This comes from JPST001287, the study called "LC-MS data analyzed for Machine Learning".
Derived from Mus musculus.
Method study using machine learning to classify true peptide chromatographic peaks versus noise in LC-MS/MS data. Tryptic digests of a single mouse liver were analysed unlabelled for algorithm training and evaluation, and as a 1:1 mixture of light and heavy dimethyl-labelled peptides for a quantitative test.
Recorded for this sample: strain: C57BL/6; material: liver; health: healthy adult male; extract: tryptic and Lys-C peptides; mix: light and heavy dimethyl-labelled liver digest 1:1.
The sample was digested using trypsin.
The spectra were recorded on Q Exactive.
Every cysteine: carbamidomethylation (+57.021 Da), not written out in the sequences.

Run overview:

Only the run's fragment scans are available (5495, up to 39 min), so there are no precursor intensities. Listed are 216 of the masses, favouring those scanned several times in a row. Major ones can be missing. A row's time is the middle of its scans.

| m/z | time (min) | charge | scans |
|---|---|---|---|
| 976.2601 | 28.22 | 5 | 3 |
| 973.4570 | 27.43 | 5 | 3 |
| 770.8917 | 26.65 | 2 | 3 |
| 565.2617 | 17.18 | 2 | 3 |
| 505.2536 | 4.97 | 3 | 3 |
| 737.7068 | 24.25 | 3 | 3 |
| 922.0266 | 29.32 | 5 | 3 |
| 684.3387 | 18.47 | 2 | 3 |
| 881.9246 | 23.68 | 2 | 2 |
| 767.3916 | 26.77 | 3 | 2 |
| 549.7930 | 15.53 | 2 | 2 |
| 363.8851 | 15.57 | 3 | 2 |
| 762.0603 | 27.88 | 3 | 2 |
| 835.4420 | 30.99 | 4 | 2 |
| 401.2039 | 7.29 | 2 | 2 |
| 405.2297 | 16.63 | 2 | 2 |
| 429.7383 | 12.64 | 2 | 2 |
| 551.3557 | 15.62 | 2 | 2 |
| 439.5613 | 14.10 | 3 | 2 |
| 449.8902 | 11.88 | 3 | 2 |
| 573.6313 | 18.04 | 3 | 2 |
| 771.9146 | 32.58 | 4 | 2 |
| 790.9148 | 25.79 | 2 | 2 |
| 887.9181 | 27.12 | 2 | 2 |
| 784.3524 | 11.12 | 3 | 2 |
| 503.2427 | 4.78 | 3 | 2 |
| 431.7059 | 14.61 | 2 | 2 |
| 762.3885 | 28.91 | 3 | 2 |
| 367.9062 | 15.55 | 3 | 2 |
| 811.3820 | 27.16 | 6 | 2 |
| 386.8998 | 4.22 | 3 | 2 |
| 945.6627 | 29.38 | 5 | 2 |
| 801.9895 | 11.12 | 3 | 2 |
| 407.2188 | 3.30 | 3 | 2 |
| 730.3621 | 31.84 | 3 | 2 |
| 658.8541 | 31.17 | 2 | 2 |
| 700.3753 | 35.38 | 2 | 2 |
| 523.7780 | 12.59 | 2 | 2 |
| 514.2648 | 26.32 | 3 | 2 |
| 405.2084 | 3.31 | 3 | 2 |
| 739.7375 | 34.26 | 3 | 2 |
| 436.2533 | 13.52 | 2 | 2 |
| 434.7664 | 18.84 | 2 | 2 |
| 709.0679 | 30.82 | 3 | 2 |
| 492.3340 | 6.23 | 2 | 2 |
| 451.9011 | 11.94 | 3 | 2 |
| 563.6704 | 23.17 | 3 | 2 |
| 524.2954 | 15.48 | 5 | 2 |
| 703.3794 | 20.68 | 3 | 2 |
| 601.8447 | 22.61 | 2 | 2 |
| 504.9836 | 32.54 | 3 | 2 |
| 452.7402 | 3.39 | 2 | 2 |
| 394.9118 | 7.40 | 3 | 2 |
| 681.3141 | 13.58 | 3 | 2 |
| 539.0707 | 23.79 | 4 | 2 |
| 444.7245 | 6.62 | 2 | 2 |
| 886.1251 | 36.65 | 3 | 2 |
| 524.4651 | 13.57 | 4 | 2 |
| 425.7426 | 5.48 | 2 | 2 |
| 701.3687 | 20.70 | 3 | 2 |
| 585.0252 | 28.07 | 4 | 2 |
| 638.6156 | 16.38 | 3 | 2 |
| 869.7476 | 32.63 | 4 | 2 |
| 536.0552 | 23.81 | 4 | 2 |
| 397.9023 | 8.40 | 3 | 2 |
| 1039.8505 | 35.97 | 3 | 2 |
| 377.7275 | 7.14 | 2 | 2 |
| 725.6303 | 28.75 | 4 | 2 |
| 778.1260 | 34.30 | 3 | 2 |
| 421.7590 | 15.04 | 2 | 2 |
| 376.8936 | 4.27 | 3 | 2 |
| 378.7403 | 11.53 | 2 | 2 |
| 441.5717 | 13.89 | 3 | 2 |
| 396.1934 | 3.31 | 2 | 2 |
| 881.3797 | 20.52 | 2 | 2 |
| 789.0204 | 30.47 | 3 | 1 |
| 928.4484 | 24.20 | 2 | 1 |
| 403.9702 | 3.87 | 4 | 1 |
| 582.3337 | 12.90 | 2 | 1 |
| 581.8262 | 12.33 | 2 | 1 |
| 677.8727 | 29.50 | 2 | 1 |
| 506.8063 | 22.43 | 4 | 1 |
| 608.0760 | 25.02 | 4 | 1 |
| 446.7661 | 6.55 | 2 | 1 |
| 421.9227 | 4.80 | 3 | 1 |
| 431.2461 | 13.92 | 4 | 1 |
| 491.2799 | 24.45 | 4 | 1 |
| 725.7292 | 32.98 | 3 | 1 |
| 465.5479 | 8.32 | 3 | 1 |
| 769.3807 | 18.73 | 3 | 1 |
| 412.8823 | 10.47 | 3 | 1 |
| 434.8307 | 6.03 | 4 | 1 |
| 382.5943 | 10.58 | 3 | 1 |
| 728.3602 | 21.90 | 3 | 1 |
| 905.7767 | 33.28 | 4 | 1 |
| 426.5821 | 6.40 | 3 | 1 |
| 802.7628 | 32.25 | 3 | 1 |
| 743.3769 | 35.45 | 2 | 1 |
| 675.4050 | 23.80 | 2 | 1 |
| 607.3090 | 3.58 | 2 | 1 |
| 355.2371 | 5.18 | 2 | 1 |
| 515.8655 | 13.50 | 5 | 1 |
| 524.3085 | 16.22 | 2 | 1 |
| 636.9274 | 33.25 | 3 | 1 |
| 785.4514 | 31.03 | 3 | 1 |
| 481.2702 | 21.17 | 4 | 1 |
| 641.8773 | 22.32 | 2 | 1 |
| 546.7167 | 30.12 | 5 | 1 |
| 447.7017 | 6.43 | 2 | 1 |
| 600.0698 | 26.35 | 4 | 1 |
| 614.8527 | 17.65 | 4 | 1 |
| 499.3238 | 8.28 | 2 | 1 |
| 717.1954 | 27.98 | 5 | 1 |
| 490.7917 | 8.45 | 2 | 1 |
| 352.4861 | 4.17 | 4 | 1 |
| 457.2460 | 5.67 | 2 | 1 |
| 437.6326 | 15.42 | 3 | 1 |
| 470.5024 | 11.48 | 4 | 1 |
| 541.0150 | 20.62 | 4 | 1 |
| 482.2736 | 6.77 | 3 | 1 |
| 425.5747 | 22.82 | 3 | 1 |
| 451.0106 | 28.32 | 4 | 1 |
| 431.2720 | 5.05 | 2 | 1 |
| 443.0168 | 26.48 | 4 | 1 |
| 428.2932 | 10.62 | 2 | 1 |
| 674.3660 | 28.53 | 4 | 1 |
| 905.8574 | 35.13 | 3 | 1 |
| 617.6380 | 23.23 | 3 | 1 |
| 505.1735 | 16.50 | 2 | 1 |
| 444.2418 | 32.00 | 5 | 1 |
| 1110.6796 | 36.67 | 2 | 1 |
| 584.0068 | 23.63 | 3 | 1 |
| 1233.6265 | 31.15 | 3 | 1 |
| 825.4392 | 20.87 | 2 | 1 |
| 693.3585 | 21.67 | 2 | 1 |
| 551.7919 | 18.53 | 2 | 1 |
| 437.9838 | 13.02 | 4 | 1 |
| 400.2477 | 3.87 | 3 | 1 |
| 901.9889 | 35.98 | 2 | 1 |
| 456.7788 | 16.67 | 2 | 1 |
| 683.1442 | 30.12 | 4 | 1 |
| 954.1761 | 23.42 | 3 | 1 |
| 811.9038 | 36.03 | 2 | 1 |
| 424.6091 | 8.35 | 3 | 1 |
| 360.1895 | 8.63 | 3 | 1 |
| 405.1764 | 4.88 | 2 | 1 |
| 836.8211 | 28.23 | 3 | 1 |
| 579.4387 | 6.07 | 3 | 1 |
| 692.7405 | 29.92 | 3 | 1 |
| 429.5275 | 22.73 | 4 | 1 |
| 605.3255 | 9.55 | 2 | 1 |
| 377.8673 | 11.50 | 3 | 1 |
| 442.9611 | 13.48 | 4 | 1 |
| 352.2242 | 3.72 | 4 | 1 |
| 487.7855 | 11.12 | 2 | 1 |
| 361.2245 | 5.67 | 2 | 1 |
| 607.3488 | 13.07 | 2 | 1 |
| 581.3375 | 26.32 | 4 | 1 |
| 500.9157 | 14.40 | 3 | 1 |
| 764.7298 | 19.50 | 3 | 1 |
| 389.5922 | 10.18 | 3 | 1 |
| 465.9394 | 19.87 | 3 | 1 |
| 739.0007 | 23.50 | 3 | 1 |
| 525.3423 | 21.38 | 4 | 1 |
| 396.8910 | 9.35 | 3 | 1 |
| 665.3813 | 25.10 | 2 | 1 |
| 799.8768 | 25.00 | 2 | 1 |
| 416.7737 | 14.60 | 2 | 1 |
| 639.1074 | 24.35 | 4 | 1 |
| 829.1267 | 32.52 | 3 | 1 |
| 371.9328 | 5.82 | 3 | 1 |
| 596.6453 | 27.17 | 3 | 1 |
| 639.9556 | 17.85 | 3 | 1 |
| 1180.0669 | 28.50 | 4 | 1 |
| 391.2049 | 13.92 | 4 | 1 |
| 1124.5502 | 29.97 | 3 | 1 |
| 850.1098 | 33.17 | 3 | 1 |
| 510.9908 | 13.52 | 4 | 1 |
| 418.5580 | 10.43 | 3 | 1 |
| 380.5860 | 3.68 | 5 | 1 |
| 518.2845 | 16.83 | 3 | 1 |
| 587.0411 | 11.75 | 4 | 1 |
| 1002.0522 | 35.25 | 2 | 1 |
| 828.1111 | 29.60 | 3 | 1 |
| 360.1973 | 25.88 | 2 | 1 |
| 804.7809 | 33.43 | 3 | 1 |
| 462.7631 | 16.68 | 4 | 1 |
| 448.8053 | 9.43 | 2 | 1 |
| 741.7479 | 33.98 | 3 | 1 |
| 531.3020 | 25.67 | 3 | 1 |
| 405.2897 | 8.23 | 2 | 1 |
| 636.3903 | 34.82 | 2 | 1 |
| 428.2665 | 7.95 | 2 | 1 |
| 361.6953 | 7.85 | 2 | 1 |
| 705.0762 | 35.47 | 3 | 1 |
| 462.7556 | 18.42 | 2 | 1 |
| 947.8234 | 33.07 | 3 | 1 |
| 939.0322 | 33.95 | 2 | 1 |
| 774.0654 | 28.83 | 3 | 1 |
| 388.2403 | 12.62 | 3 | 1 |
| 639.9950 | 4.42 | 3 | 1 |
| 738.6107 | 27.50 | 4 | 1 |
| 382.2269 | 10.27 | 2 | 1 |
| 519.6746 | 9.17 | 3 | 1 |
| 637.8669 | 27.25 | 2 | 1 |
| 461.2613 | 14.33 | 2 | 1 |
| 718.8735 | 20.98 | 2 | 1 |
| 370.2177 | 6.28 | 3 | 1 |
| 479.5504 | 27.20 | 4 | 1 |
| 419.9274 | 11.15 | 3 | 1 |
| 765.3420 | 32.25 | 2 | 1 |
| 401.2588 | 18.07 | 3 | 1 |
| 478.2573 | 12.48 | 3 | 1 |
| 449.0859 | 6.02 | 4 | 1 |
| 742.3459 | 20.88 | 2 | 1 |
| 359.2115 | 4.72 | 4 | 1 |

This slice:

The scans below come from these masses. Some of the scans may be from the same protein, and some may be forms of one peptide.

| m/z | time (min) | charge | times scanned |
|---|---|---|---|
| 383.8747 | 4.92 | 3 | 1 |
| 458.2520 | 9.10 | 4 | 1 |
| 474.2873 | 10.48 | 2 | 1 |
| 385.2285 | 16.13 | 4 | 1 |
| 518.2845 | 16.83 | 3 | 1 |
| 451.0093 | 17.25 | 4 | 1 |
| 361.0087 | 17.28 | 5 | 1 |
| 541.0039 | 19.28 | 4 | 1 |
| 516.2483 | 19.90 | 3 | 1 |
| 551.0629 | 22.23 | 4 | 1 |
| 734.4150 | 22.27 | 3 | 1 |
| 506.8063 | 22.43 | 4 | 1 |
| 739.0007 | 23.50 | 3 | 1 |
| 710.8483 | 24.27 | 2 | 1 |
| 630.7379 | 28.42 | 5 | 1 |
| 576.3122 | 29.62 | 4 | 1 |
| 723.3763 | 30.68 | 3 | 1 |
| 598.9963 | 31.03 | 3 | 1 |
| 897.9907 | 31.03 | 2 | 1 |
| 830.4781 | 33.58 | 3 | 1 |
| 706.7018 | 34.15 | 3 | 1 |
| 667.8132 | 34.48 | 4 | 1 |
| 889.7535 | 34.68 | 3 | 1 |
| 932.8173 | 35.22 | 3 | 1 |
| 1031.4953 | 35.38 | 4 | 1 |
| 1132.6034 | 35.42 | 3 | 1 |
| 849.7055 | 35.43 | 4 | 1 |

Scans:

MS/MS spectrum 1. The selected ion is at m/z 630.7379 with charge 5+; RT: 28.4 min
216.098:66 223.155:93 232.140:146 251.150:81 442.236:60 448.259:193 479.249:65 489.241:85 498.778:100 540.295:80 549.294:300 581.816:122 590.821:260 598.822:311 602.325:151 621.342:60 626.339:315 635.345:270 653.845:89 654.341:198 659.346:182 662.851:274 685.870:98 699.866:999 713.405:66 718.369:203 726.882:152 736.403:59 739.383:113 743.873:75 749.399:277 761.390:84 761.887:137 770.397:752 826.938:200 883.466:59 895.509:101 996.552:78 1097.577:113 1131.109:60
Sequence: HIDDK(me2)VFLTTAEVISQQVSDK(me2)HLQEGR
Posterior probability: 85%
Competing matches: something else (15%)
Annotated peaks:
* 216.098 = internal-SQ
* 223.155 = a2
* 232.140 = y2
* 251.150 = b2
* 442.236 = b7^2
* 448.259 = y7^2
* 489.241 = y4
* 498.778 = b8^2
* 540.295 = b9-18^2
* 590.821 = b10-18^2
* 598.822 = y10^2
* 602.325 = y5
* 626.339 = b11-18^2
* 635.345 = b11^2
* 653.845 = y11-18^2
* 654.341 = y11-17^2
* 662.851 = y11^2
* 699.866 = b12^2
* 718.369 = y12-17^2
* 726.882 = y12^2
* 736.403 = b6
* 739.383 = y6
* 749.399 = b13^2
* 761.390 = y13-18^2
* 761.887 = y13-17^2
* 770.397 = y13^2
* 826.938 = y14^2
* 883.466 = b7
* 895.509 = y7
* 996.552 = b8

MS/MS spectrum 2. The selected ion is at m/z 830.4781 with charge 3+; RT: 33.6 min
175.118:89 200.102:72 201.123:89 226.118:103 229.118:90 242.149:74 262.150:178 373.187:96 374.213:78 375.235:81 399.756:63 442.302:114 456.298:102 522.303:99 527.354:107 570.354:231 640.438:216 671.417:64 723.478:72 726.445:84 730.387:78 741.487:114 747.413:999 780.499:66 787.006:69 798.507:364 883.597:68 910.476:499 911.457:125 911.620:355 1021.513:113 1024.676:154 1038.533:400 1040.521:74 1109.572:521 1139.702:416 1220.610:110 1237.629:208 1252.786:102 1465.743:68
Sequence: VGK(me2)TLLTGLLDLQAQYPQFISR
Posterior probability: 85%
Competing matches: something else (15%)
Annotated peaks:
* 175.118 = y1
* 200.102 = internal-QA
* 201.123 = internal-IS
* 226.118 = internal-PQ
* 229.118 = internal-LD
* 242.149 = internal-LQ
* 262.150 = y2
* 373.187 = internal-PQF
* 374.213 = y6^2
* 375.235 = y3
* 399.756 = b8^2
* 456.298 = b9^2
* 522.303 = y4
* 527.354 = b5
* 570.354 = b11^2
* 640.438 = b6
* 723.478 = b7-18
* 726.445 = b14^2
* 730.387 = y6-17
* 741.487 = b7
* 747.413 = y6
* 780.499 = b8-18
* 798.507 = b8
* 910.476 = y7
* 1021.513 = y8-17
* 1024.676 = b10
* 1038.533 = y8
* 1109.572 = y9
* 1139.702 = b11
* 1220.610 = y10-17
* 1237.629 = y10
* 1252.786 = b12
* 1465.743 = y12

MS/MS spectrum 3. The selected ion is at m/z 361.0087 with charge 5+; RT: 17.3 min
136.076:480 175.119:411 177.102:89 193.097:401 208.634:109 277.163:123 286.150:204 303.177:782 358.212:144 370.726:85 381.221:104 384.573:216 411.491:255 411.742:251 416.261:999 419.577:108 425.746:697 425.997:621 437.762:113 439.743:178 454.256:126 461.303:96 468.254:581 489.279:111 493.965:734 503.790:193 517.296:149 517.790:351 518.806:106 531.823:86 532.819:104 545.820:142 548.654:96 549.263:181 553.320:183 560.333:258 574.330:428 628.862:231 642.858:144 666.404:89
Sequence: TGYGK(me2)DMVK(me2)VLHIQR
Posterior probability: 80%
Competing matches: something else (20%)
Annotated peaks:
* 136.076 = imm(Y)
* 175.119 = y1
* 208.634 = y3^2
* 277.163 = y4^2
* 286.150 = y2-17
* 303.177 = y2
* 384.573 = y9^3
* 416.261 = y3
* 461.303 = y7^2
* 493.965 = y12^3
* 553.320 = y4
* 666.404 = y5

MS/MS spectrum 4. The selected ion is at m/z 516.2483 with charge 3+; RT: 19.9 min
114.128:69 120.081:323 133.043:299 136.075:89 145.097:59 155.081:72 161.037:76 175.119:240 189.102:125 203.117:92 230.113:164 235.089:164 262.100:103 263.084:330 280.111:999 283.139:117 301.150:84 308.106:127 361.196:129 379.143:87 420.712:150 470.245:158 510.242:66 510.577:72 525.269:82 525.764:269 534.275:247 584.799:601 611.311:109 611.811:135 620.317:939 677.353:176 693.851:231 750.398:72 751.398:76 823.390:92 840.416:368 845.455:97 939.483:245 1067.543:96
Sequence: CFATQVYCK(me2)WR
Posterior probability: 90%
Annotated peaks:
* 120.081 = imm(F)
* 133.043 = a1
* 136.075 = imm(Y)
* 175.119 = y1
* 230.113 = internal-TQ
* 280.111 = a2
* 283.139 = internal-ATQ-18
* 301.150 = internal-ATQ
* 308.106 = b2
* 361.196 = y2
* 379.143 = b3
* 420.712 = y5^2
* 470.245 = y6^2
* 510.242 = p-18^3
* 510.577 = p-18^3+i
* 525.764 = y7-17^2
* 534.275 = y7^2
* 584.799 = y8^2
* 611.311 = y9-18^2
* 611.811 = y9-18^2+i
* 620.317 = y9^2
* 677.353 = y4
* 693.851 = y10^2
* 823.390 = y5-17
* 840.416 = y5
* 939.483 = y6
* 1067.543 = y7

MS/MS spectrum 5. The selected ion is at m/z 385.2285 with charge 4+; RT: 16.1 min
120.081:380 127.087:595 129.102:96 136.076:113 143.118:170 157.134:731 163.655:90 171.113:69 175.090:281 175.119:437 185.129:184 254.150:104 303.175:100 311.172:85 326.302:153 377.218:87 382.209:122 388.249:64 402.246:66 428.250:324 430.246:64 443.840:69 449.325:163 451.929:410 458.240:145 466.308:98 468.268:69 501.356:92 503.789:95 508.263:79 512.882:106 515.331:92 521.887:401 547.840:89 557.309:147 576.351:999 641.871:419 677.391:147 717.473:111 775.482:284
Sequence: ALAMGYK(me2)PK(me2)AYLR
Posterior probability: 90%
Annotated peaks:
* 136.076 = imm(Y)
* 157.134 = a2
* 175.119 = y1
* 185.129 = b2
* 377.218 = internal-GYK(me2)
* 382.209 = b7^2
* 388.249 = y6^2
* 428.250 = y10^3
* 451.929 = y11^3
* 466.308 = y7^2
* 547.840 = y8^2
* 576.351 = y9^2
* 641.871 = y10^2
* 677.391 = y11^2
* 775.482 = y6

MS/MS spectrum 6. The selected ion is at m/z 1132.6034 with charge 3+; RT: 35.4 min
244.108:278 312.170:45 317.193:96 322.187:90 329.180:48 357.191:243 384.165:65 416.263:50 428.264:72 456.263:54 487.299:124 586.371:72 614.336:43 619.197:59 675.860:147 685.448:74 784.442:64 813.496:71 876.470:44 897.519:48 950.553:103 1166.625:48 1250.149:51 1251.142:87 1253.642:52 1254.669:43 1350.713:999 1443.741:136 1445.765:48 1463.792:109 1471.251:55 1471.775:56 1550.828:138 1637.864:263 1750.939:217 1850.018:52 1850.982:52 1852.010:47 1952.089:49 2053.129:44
Sequence: WGIVSAGLIANDFTTVLSSLPSSEHQVVAVAAR
Posterior probability: 99%
Annotated peaks:
* 244.108 = b2
* 317.193 = y3
* 329.180 = internal-SAGL
* 357.191 = b3
* 416.263 = y4
* 428.264 = a4
* 456.263 = b4
* 487.299 = y5
* 586.371 = y6
* 614.336 = b6
* 675.860 = y13^2
* 685.448 = y7
* 784.442 = b8
* 813.496 = y8
* 897.519 = b9
* 950.553 = y9
* 1166.625 = y11
* 1250.149 = y24^2
* 1253.642 = y12
* 1350.713 = y13
* 1445.765 = b14
* 1463.792 = y14
* 1550.828 = y15
* 1637.864 = y16
* 1750.939 = y17
* 1850.018 = y18

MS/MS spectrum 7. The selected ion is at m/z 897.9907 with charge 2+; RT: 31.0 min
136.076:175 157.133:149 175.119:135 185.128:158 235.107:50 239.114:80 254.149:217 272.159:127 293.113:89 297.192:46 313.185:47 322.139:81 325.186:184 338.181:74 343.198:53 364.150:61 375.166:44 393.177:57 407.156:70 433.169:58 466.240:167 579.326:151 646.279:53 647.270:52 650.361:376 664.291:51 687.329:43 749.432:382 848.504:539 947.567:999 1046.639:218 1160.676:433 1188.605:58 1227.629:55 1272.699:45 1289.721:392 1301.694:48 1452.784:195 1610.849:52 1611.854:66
Sequence: ALSAYENVVVVAIQYR
Posterior probability: 99%
Annotated peaks:
* 136.076 = imm(Y)
* 157.133 = a2
* 175.119 = y1
* 185.128 = b2
* 235.107 = internal-AY
* 254.149 = b3-18
* 272.159 = b3
* 293.113 = internal-YE
* 313.185 = internal-NVV
* 322.139 = internal-SAY
* 325.186 = b4-18
* 338.181 = y2
* 343.198 = b4
* 364.150 = internal-AYE
* 407.156 = internal-YEN
* 466.240 = y3
* 579.326 = y4
* 650.361 = y5
* 749.432 = y6
* 848.504 = y7
* 947.567 = y8
* 1046.639 = y9
* 1160.676 = y10
* 1272.699 = y11-17
* 1289.721 = y11
* 1452.784 = y12
* 1610.849 = y14
* 1611.854 = y14+i

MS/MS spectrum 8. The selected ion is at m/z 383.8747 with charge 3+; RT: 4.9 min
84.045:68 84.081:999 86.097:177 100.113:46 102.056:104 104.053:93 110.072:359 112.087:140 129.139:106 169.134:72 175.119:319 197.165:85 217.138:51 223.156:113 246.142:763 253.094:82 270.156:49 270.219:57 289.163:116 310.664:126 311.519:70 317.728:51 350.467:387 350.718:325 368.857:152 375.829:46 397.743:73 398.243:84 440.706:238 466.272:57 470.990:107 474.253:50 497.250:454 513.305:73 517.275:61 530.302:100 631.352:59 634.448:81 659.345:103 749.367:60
Sequence: K(me2)LMEECK(me2)R
Posterior probability: 85%
Competing matches: something else (15%)
Annotated peaks:
* 84.045 = imm(E-18)
* 86.097 = imm(L/I)
* 102.056 = imm(E)
* 104.053 = imm(M)
* 112.087 = imm(R-17)
* 129.139 = a1
* 175.119 = y1
* 246.142 = y3^2
* 270.219 = b2
* 310.664 = y4^2
* 440.706 = y6^2
* 474.253 = y3-17
* 497.250 = y7^2
* 530.302 = b4
* 631.352 = a5
* 659.345 = b5
* 749.367 = y5

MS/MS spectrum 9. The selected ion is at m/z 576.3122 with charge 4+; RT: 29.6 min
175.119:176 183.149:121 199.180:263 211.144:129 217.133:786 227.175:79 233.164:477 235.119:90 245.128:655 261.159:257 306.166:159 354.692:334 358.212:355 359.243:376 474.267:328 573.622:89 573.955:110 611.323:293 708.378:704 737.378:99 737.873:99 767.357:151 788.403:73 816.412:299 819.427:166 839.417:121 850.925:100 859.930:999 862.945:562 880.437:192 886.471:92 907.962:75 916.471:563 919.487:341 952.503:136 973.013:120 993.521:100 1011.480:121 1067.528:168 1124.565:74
Sequence: IPFLLSGTSYK(me2)DLMPHDLAR
Posterior probability: 85%
Competing matches: something else (15%)
Annotated peaks:
* 175.119 = y1
* 183.149 = a2
* 199.180 = internal-LL-28
* 211.144 = b2
* 217.133 = internal-PF-28
* 227.175 = internal-LL
* 233.164 = internal-FL-28
* 235.119 = internal-PH
* 245.128 = internal-PF
* 261.159 = internal-FL
* 306.166 = y5^2
* 354.692 = y6^2
* 358.212 = b3
* 359.243 = y3
* 474.267 = y4
* 573.622 = y15^3
* 573.955 = y15^3+i
* 611.323 = y5
* 708.378 = y6
* 737.378 = y12^2
* 816.412 = y14^2
* 839.417 = y7
* 850.925 = y15-18^2
* 859.930 = y15^2
* 907.962 = y16-17^2
* 916.471 = y16^2
* 952.503 = y8
* 973.013 = y17^2
* 1067.528 = y9

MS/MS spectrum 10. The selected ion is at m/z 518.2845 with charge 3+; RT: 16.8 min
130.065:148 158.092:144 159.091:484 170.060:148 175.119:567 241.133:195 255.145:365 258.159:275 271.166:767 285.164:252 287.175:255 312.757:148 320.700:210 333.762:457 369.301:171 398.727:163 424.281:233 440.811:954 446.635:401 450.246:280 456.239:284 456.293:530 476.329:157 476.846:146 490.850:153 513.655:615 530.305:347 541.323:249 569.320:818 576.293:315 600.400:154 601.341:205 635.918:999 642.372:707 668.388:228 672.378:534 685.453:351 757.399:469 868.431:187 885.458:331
Sequence: FK(me2)QHVQDWAIPR
Posterior probability: 85%
Competing matches: something else (15%)
Annotated peaks:
* 158.092 = y1-17
* 159.091 = imm(W)
* 175.119 = y1
* 255.145 = y2-17
* 285.164 = b4^2
* 287.175 = b2-17
* 398.727 = b6^2
* 456.239 = b7^2
* 456.293 = y4
* 541.323 = a4
* 569.320 = b4
* 642.372 = y5
* 668.388 = b5
* 757.399 = y6
* 868.431 = y7-17
* 885.458 = y7

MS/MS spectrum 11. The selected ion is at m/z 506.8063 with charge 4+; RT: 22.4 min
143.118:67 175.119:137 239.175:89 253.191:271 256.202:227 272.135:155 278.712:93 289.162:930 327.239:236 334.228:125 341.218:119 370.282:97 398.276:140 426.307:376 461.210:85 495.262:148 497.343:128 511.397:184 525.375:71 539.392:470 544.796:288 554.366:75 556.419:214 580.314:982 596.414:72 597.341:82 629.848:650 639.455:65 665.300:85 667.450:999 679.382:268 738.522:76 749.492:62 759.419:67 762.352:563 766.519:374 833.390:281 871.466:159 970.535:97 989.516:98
Sequence: LK(me2)VGLQVVAVK(me2)APGFGDNR
Posterior probability: 85%
Competing matches: something else (15%)
Annotated peaks:
* 175.119 = y1
* 253.191 = b2-17
* 256.202 = internal-K(me2)V
* 272.135 = y2-17
* 289.162 = y2
* 327.239 = internal-AVK(me2)
* 334.228 = b6^2
* 341.218 = internal-LQV
* 398.276 = internal-AVK(me2)A
* 426.307 = b4
* 461.210 = y4
* 495.262 = y9^2
* 511.397 = a5
* 539.392 = b5
* 544.796 = y10^2
* 580.314 = y11^2
* 596.414 = b11^2
* 629.848 = y12^2
* 639.455 = a6
* 665.300 = y6
* 667.450 = b6
* 679.382 = y13^2
* 738.522 = a7
* 749.492 = b7-17
* 762.352 = y7
* 766.519 = b7
* 833.390 = y8
* 989.516 = y9

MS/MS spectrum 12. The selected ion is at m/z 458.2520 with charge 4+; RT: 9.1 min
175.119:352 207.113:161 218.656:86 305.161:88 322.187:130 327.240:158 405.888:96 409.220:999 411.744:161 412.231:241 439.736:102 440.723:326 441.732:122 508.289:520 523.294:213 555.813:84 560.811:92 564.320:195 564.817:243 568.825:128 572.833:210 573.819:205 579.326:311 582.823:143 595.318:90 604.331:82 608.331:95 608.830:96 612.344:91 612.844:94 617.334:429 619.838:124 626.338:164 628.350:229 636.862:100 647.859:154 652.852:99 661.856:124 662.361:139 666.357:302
Sequence: K(me2)VAHSDK(me2)PGSTSAVSFR
Posterior probability: 80%
Competing matches: something else (20%)
Annotated peaks:
* 175.119 = y1
* 305.161 = y2-17
* 322.187 = y2
* 327.240 = b3
* 409.220 = y3
* 411.744 = b7^2
* 508.289 = y4
* 523.294 = b10-18^2
* 573.819 = b11-18^2
* 579.326 = y5
* 582.823 = b11^2
* 617.334 = b12-18^2
* 626.338 = b12^2
* 652.852 = b13-18^2
* 661.856 = b13^2
* 662.361 = b13^2+i
* 666.357 = b6

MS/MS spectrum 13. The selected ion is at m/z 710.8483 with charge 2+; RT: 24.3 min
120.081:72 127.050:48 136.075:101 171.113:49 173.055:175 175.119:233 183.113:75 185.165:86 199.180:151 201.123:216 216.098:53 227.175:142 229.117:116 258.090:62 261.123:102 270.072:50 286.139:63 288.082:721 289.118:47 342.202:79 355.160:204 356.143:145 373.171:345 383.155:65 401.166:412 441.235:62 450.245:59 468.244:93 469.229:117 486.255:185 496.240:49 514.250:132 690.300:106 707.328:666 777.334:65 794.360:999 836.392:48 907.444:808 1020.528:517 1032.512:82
Sequence: GDDILLSPCFQR
Posterior probability: 99%
Annotated peaks:
* 120.081 = imm(F)
* 173.055 = b2
* 175.119 = y1
* 183.113 = internal-LS-18
* 199.180 = internal-IL-28
* 201.123 = internal-LS
* 227.175 = internal-IL
* 229.117 = internal-DI
* 258.090 = internal-PC
* 270.072 = b3-18
* 288.082 = b3
* 342.202 = internal-DIL
* 373.171 = a4
* 383.155 = b4-18
* 401.166 = b4
* 450.245 = y3
* 486.255 = a5
* 496.240 = b5-18
* 514.250 = b5
* 690.300 = y5-17
* 707.328 = y5
* 777.334 = y6-17
* 794.360 = y6
* 907.444 = y7
* 1020.528 = y8

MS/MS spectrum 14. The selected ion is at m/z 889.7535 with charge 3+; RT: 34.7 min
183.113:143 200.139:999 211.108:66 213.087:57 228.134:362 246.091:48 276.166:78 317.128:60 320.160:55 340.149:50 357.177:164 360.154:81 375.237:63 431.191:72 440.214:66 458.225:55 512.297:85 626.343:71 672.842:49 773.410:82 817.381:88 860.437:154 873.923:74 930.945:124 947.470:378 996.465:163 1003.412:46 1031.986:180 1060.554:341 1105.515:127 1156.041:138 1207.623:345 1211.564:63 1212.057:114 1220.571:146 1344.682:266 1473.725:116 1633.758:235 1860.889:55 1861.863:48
Sequence: NIETFAMNICEHFLSSFNHVTR
Posterior probability: 99%
Annotated peaks:
* 200.139 = a2
* 211.108 = b2-17
* 228.134 = b2
* 246.091 = internal-MN
* 276.166 = y2
* 317.128 = internal-AMN
* 320.160 = internal-TFA
* 340.149 = b3-17
* 357.177 = b3
* 375.237 = y3
* 440.214 = b4-18
* 458.225 = b4
* 512.297 = y4
* 626.343 = y5
* 672.842 = y11^2
* 773.410 = y6
* 817.381 = y13^2
* 860.437 = y7
* 873.923 = y14^2
* 930.945 = y15^2
* 947.470 = y8
* 996.465 = y16^2
* 1031.986 = y17^2
* 1060.554 = y9
* 1105.515 = y18^2
* 1156.041 = y19^2
* 1207.623 = y10
* 1211.564 = y20-18^2
* 1212.057 = y20-17^2
* 1220.571 = y20^2
* 1344.682 = y11
* 1473.725 = y12
* 1633.758 = y13
* 1860.889 = y15

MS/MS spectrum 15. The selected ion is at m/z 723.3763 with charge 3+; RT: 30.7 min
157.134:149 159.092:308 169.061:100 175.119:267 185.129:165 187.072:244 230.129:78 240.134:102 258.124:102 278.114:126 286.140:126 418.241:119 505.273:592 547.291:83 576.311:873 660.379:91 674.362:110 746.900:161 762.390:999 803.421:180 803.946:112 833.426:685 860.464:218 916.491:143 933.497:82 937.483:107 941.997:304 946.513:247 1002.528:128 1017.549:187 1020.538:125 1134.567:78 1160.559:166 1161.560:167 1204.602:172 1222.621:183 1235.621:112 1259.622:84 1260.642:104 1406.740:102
Sequence: EGVYNLTK(me2)SMALAWASSGVR
Posterior probability: 85%
Competing matches: something else (15%)
Annotated peaks:
* 157.134 = internal-AL-28
* 159.092 = imm(W)
* 169.061 = b2-18
* 175.119 = y1
* 185.129 = internal-AL
* 187.072 = b2
* 230.129 = internal-AW-28
* 258.124 = internal-AW
* 278.114 = internal-YN
* 286.140 = b3
* 418.241 = y4
* 505.273 = y5
* 576.311 = y6
* 746.900 = y14^2
* 762.390 = y7
* 833.426 = y8
* 860.464 = y16^2
* 933.497 = b8
* 941.997 = y17^2
* 946.513 = y9
* 1002.528 = b9-18
* 1017.549 = y10
* 1020.538 = b9
* 1204.602 = b11-18
* 1222.621 = b11
* 1235.621 = y12
* 1406.740 = b13

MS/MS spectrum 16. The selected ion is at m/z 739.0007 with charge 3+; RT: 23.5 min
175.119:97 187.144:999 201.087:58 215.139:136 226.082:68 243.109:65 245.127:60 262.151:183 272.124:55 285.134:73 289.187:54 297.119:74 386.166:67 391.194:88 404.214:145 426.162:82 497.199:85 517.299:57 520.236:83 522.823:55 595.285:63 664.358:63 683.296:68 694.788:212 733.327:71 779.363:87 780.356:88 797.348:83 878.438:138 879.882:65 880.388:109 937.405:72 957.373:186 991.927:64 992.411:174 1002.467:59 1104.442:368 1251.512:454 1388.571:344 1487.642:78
Sequence: TIQNAEAVHFFCNYEESR
Posterior probability: 99%
Annotated peaks:
* 175.119 = y1
* 187.144 = a2
* 201.087 = internal-AE
* 215.139 = b2
* 243.109 = internal-QN
* 245.127 = y2-17
* 262.151 = y2
* 272.124 = internal-AEA
* 285.134 = internal-HF
* 386.166 = internal-NAEA
* 391.194 = y3
* 520.236 = y4
* 683.296 = y5
* 694.788 = y10^2
* 733.327 = p-17^3
* 797.348 = y6
* 879.882 = y14^2
* 880.388 = y14^2+i
* 957.373 = y7
* 991.927 = y16-18^2
* 992.411 = y16-17^2
* 1104.442 = y8
* 1251.512 = y9
* 1388.571 = y10
* 1487.642 = y11

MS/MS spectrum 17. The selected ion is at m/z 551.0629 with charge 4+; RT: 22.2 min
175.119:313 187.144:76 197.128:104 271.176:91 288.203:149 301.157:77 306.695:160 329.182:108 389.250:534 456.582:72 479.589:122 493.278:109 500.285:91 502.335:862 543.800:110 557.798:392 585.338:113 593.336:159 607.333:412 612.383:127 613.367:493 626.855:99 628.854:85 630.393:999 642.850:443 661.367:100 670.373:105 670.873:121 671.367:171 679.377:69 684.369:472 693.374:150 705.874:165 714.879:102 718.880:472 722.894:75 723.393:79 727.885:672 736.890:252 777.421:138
Sequence: DGK(me2)YHSIK(me2)EVATSVQLTLR
Posterior probability: 85%
Competing matches: something else (15%)
Annotated peaks:
* 175.119 = y1
* 271.176 = y2-17
* 288.203 = y2
* 306.695 = y5-18^2
* 329.182 = b3
* 389.250 = y3
* 493.278 = b8^2
* 502.335 = y4
* 557.798 = b9^2
* 607.333 = b10^2
* 612.383 = y5-18
* 613.367 = y5-17
* 630.393 = y5
* 642.850 = b11^2
* 684.369 = b12-18^2
* 693.374 = b12^2
* 727.885 = b13-18^2
* 736.890 = b13^2
* 777.421 = b14-18^2

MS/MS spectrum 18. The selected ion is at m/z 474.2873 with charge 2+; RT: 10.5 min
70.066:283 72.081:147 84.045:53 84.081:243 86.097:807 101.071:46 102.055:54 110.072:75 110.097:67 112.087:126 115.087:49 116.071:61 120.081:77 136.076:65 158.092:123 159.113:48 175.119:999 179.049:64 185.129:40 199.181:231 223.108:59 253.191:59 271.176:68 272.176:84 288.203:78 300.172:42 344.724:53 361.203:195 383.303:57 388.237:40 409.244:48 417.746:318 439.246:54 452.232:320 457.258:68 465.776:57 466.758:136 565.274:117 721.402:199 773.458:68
Sequence: IIK(me2)NFER
Posterior probability: 90%
Annotated peaks:
* 84.045 = imm(E-18)
* 86.097 = imm(L/I)
* 102.055 = imm(E)
* 112.087 = imm(R-17)
* 120.081 = imm(F)
* 158.092 = y1-17
* 175.119 = y1
* 199.181 = a2
* 271.176 = internal-K(me2)N
* 361.203 = y5^2
* 383.303 = b3
* 417.746 = y6^2
* 465.776 = p-17^2
* 565.274 = y4
* 721.402 = y5
* 773.458 = b6

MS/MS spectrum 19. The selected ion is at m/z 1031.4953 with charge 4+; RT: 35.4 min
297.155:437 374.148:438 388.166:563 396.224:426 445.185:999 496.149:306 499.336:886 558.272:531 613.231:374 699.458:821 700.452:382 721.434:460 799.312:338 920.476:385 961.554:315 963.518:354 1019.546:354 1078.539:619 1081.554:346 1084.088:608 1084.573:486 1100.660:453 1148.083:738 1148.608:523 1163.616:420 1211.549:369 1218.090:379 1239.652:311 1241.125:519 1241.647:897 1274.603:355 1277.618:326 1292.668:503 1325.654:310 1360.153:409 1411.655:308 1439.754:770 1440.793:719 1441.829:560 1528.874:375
Sequence: INCVAPGTIYSQTAVDNYGEMGQTLFEMAFDSIPAK(me2)R
Posterior probability: 40%
Competing matches: something else (60%)
Annotated peaks:
* 374.148 = internal-NCV
* 388.166 = b3
* 445.185 = internal-NCVA
* 499.336 = y4
* 558.272 = b5
* 699.458 = y6
* 961.554 = y8
* 1078.539 = y19^2
* 1163.616 = y10
* 1274.603 = y22^2
* 1292.668 = y11
* 1439.754 = y12

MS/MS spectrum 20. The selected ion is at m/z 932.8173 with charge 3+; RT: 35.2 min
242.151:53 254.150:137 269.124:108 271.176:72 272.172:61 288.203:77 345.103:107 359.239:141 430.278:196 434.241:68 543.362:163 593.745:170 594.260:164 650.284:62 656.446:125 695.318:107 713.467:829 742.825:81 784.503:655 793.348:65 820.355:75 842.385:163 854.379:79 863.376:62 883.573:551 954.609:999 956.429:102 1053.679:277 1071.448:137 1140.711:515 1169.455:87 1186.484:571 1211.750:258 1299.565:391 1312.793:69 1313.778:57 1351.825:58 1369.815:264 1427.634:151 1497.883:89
Sequence: NK(me2)YCTFNDDIQGTASVAVAGLLAALR
Posterior probability: 90%
Annotated peaks:
* 242.151 = internal-IQ
* 254.150 = b2-17
* 271.176 = b2
* 288.203 = y2
* 345.103 = internal-NDD
* 359.239 = y3
* 430.278 = y4
* 434.241 = b3
* 543.362 = y5
* 593.745 = b9^2
* 650.284 = b10^2
* 656.446 = y6
* 695.318 = b5
* 713.467 = y7
* 742.825 = b12^2
* 784.503 = y8
* 793.348 = b13^2
* 820.355 = b14-17^2
* 842.385 = b6
* 863.376 = b15-18^2
* 883.573 = y9
* 954.609 = y10
* 956.429 = b7
* 1053.679 = y11
* 1071.448 = b8
* 1140.711 = y12
* 1169.455 = b9-17
* 1186.484 = b9
* 1211.750 = y13
* 1299.565 = b10
* 1312.793 = y14
* 1369.815 = y15
* 1427.634 = b11
* 1497.883 = y16

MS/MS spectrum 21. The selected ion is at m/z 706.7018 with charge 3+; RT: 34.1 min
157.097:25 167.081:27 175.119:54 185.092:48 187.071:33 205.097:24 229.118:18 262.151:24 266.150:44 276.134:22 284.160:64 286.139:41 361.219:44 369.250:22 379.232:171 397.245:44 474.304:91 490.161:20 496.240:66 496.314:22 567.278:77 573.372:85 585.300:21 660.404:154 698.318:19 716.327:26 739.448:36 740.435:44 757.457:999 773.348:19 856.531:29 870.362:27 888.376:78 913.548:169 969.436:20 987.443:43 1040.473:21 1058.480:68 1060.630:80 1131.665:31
Sequence: EGVLDAMGDVAFGVPSVIVSR
Posterior probability: 99%
Annotated peaks:
* 157.097 = internal-GV
* 167.081 = internal-PS-18
* 175.119 = y1
* 185.092 = internal-PS
* 187.071 = b2
* 205.097 = internal-FG
* 229.118 = internal-LD
* 262.151 = y2
* 266.150 = internal-VPS-18
* 276.134 = internal-AFG
* 284.160 = internal-VPS
* 286.139 = b3
* 361.219 = y3
* 379.232 = y7^2
* 397.245 = internal-PSVI
* 474.304 = y4
* 496.240 = b5-18
* 496.314 = internal-PSVIV
* 567.278 = b6-18
* 573.372 = y5
* 660.404 = y6
* 698.318 = b7-18
* 716.327 = b7
* 739.448 = y7-18
* 740.435 = y7-17
* 757.457 = y7
* 773.348 = b8
* 856.531 = y8
* 870.362 = b9-18
* 888.376 = b9
* 913.548 = y9
* 969.436 = b10-18
* 987.443 = b10
* 1040.473 = b11-18
* 1058.480 = b11

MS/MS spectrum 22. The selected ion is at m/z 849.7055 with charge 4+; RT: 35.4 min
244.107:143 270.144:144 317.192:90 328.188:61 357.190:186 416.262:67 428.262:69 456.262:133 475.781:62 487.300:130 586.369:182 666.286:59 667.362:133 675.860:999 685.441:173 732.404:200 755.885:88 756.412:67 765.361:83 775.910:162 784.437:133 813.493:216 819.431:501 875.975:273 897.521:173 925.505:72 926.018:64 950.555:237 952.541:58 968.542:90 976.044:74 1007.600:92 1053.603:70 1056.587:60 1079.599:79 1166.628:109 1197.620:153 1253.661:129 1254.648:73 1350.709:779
The same neutral mass as scan 6, at another charge and at about the same time. Shared peaks include that scan's y6, y7, y8, y9, y11, y12, y13 and y13^2.
Sequence: WGIVSAGLIANDFTTVLSSLPSSEHQVVAVAAR
Posterior probability: 99%
Annotated peaks:
* 244.107 = b2
* 317.192 = y3
* 357.190 = b3
* 416.262 = y4
* 456.262 = b4
* 475.781 = y9^2
* 487.300 = y5
* 586.369 = y6
* 666.286 = internal-PSSEHQ
* 675.860 = y13^2
* 685.441 = y7
* 732.404 = y14^2
* 775.910 = y15^2
* 784.437 = b8
* 813.493 = y8
* 819.431 = y16^2
* 875.975 = y17^2
* 897.521 = b9
* 925.505 = y18^2
* 950.555 = y9
* 976.044 = y19^2
* 1079.599 = y10
* 1166.628 = y11
* 1197.620 = b12
* 1253.661 = y12
* 1350.709 = y13

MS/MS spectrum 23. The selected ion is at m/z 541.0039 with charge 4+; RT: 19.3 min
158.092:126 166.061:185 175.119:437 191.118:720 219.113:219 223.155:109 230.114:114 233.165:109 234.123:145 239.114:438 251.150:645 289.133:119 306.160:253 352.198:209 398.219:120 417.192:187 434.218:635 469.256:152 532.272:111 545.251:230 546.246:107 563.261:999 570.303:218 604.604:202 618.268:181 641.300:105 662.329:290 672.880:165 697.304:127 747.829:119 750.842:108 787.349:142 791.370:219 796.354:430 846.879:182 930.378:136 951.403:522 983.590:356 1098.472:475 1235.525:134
Sequence: AFIHTPTGTHFCEVEQMR
Posterior probability: 99%
Annotated peaks:
* 158.092 = y1-17
* 175.119 = y1
* 191.118 = a2
* 219.113 = b2
* 223.155 = internal-IH-28
* 239.114 = internal-HT
* 251.150 = internal-IH
* 289.133 = y2-17
* 306.160 = y2
* 352.198 = internal-IHT
* 398.219 = internal-FIH
* 417.192 = y3-17
* 434.218 = y3
* 469.256 = b4
* 532.272 = b10^2
* 545.251 = y4-18
* 563.261 = y4
* 570.303 = b5
* 618.268 = y9^2
* 662.329 = y5
* 697.304 = y11^2
* 747.829 = y12^2
* 787.349 = y13-18^2
* 791.370 = y6
* 796.354 = y13^2
* 846.879 = y14^2
* 951.403 = y7
* 1098.472 = y8
* 1235.525 = y9

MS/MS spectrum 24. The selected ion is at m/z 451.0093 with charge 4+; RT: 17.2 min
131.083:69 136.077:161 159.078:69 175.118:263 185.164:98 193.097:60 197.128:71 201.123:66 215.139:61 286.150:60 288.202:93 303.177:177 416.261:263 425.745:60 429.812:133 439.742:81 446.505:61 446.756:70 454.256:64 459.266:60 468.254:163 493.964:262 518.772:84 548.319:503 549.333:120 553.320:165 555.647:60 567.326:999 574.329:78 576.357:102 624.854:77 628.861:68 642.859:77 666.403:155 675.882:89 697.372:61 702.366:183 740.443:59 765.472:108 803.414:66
Sequence: TGYGK(me2)DMVK(me2)VLHIQR
Posterior probability: 85%
Competing matches: something else (15%)
Annotated peaks:
* 131.083 = a2
* 136.077 = imm(Y)
* 159.078 = b2
* 175.118 = y1
* 286.150 = y2-17
* 303.177 = y2
* 416.261 = y3
* 425.745 = y14^4
* 446.505 = p-18^4
* 446.756 = p-17^4
* 493.964 = y12^3
* 548.319 = y13^3
* 553.320 = y4
* 567.326 = y14^3
* 576.357 = y9^2
* 624.854 = b11^2
* 666.403 = y5
* 740.443 = y12^2
* 765.472 = y6

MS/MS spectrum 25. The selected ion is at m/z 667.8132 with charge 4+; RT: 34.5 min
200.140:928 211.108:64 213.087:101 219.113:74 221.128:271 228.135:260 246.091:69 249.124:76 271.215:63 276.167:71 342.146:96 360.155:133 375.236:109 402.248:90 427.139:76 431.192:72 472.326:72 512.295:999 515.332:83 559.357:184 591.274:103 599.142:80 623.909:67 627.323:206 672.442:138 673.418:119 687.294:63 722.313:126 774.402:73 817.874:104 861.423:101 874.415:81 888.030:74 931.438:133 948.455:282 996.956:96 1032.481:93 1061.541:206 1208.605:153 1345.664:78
Against scan 14, this peptide measures about 0.99 Da heavier. Shared peaks include that scan's b2, y2, y3 and y4. Shifted by that mass: that scan's y5 to 627.323, y7 to 861.423, y8 to 948.455, y9 to 1061.541, y10 to 1208.605.
Sequence: NIETFAMNICEHFLSSFN(deam)HVTR
Posterior probability: 99%
Annotated peaks:
* 200.140 = a2
* 211.108 = b2-17
* 219.113 = internal-FA
* 221.128 = internal-TF-28
* 228.135 = b2
* 246.091 = internal-MN
* 249.124 = internal-TF
* 276.167 = y2
* 375.236 = y3
* 427.139 = internal-CEH
* 512.295 = y4
* 627.323 = y5
* 722.313 = b12-17^2
* 817.874 = y13^2
* 861.423 = y7
* 874.415 = y14^2
* 931.438 = y15^2
* 948.455 = y8
* 996.956 = y16^2
* 1032.481 = y17^2
* 1061.541 = y9
* 1208.605 = y10
* 1345.664 = y11

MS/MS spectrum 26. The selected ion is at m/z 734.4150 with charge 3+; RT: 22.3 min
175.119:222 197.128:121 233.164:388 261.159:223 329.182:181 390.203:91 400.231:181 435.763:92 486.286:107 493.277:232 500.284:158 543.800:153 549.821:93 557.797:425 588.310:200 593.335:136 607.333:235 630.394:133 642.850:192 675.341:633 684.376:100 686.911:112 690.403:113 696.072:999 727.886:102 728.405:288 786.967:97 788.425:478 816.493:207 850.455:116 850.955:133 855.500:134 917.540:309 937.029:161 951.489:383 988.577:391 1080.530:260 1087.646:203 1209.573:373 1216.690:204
Same neutral mass as scan 17, at another charge and at about the same time. Recurring here: scan 17's b3, b8^2, b9^2, b10^2, b11^2, y1 and y5.
Sequence: DGK(me2)YHSIK(me2)EVATSVQLTLR
Posterior probability: 85%
Competing matches: something else (15%)
Annotated peaks:
* 175.119 = y1
* 329.182 = b3
* 493.277 = b8^2
* 557.797 = b9^2
* 607.333 = b10^2
* 630.394 = y5
* 642.850 = b11^2
* 684.376 = b12-18^2
* 686.911 = y12^2
* 696.072 = y18^3
* 727.886 = b13-18^2
* 728.405 = p-18^3
* 786.967 = y14^2
* 816.493 = y7
* 850.455 = b15^2
* 850.955 = b15^2+i
* 855.500 = y15^2
* 917.540 = y8
* 937.029 = y16^2
* 988.577 = y9
* 1087.646 = y10
* 1216.690 = y11

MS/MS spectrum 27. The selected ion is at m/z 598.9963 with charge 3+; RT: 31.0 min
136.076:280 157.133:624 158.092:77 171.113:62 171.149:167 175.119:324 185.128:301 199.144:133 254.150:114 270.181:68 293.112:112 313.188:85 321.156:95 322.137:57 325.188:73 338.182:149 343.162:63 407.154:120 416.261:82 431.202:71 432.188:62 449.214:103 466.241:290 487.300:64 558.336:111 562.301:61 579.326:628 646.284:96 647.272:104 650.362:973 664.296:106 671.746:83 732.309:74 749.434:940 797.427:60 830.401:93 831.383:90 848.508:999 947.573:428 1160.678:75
Same neutral mass as scan 7, in a different charge state and at about the same time. The peaks in common include that scan's y1, y2, y3, y4, y5, y6, y8 and y10.
Sequence: ALSAYENVVVVAIQYR
Posterior probability: 99%
Annotated peaks:
* 136.076 = imm(Y)
* 157.133 = a2
* 158.092 = y1-17
* 171.113 = internal-VA
* 171.149 = internal-VV-28
* 175.119 = y1
* 185.128 = b2
* 199.144 = internal-VV
* 254.150 = b3-18
* 270.181 = internal-VVA
* 293.112 = internal-YE
* 313.188 = internal-NVV
* 321.156 = y2-17
* 322.137 = internal-SAY
* 325.188 = b4-18
* 338.182 = y2
* 343.162 = internal-ENV
* 407.154 = internal-YEN
* 449.214 = y3-17
* 466.241 = y3
* 562.301 = y4-17
* 579.326 = y4
* 650.362 = y5
* 749.434 = y6
* 830.401 = b8-18
* 831.383 = b8-17
* 947.573 = y8
* 1160.678 = y10

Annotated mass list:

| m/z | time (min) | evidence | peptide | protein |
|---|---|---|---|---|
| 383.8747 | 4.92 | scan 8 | K(me2)LMEECK(me2)R | Vapa |
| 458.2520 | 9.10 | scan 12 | K(me2)VAHSDK(me2)PGSTSAVSFR (uncertain) | Vapa, if the peptide is right |
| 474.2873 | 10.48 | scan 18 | IIK(me2)NFER | Me1 |
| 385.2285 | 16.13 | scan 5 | ALAMGYK(me2)PK(me2)AYLR | Hadhb |
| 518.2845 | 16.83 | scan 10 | FK(me2)QHVQDWAIPR | Gulo |
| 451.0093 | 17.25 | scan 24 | TGYGK(me2)DMVK(me2)VLHIQR | Uox |
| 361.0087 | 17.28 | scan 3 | TGYGK(me2)DMVK(me2)VLHIQR (uncertain) | Uox, if the peptide is right |
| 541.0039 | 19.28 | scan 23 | AFIHTPTGTHFCEVEQMR | Uox |
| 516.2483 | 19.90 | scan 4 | CFATQVYCK(me2)WR | Uox |
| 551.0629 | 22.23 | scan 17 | DGK(me2)YHSIK(me2)EVATSVQLTLR | Uox |
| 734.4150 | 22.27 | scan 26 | DGK(me2)YHSIK(me2)EVATSVQLTLR | Uox |
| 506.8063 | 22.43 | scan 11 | LK(me2)VGLQVVAVK(me2)APGFGDNR | Hspd1 |
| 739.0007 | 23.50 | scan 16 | TIQNAEAVHFFCNYEESR | Abat |
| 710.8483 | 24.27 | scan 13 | GDDILLSPCFQR | Gulo |
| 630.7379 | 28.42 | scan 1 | HIDDK(me2)VFLTTAEVISQQVSDK(me2)HLQEGR | Me1 |
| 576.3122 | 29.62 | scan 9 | IPFLLSGTSYK(me2)DLMPHDLAR | Hadhb |
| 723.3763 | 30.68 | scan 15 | EGVYNLTK(me2)SMALAWASSGVR | Pecr |
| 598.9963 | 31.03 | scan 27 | ALSAYENVVVVAIQYR | Ces1f |
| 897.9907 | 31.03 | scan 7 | ALSAYENVVVVAIQYR | Ces1f |
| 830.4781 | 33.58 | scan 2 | VGK(me2)TLLTGLLDLQAQYPQFISR | Abat |
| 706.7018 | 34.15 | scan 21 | EGVLDAMGDVAFGVPSVIVSR | Ces1f |
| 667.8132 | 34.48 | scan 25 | NIETFAMNICEHFLSSFN(deam)HVTR | Uox |
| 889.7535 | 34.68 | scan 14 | NIETFAMNICEHFLSSFNHVTR | Uox |
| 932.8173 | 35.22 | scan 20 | NK(me2)YCTFNDDIQGTASVAVAGLLAALR | Me1 |
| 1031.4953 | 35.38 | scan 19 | INCVAPGTIYSQTAVDNYGEMGQTLFEMAFDSIPAK(me2)R (only a guess) | Pecr, if the peptide is right |
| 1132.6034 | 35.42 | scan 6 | WGIVSAGLIANDFTTVLSSLPSSEHQVVAVAAR | Dhdh |
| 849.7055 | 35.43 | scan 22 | WGIVSAGLIANDFTTVLSSLPSSEHQVVAVAAR | Dhdh |

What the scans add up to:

- Scans 1, 18 and 20: 3 peptides of NADP-dependent malic enzyme (Me1, P06801). These scans cover residues 58-64, 261-286 and 472-498 of its 572 residues.
- Scans 2 and 16: 2 peptides of 4-aminobutyrate aminotransferase, mitochondrial (Abat, P61922). These scans cover residues 64-81 and 411-432 of its 500 residues.
- Scans 4, 14, 17, 23, 24, 25 and 26: 5 peptides of Uricase (Uox, P25688). These scans cover residues 19-52, 86-107, 130-147 and 188-198 of its 303 residues. Scan 3 may belong here too.
- Scans 5 and 9: 2 peptides of Trifunctional enzyme subunit beta, mitochondrial (Hadhb, Q99JY0). These scans cover residues 63-82 and 327-339 of its 475 residues.
- Scans 7, 21 and 27: 2 peptides of Carboxylesterase 1F (Ces1f, Q91WU0). These scans cover residues 156-171 and 413-433 of its 561 residues.
- Scans 10 and 13: 2 peptides of L-gulonolactone oxidase (Gulo, P58710). These scans cover residues 302-313 and 346-357 of its 440 residues.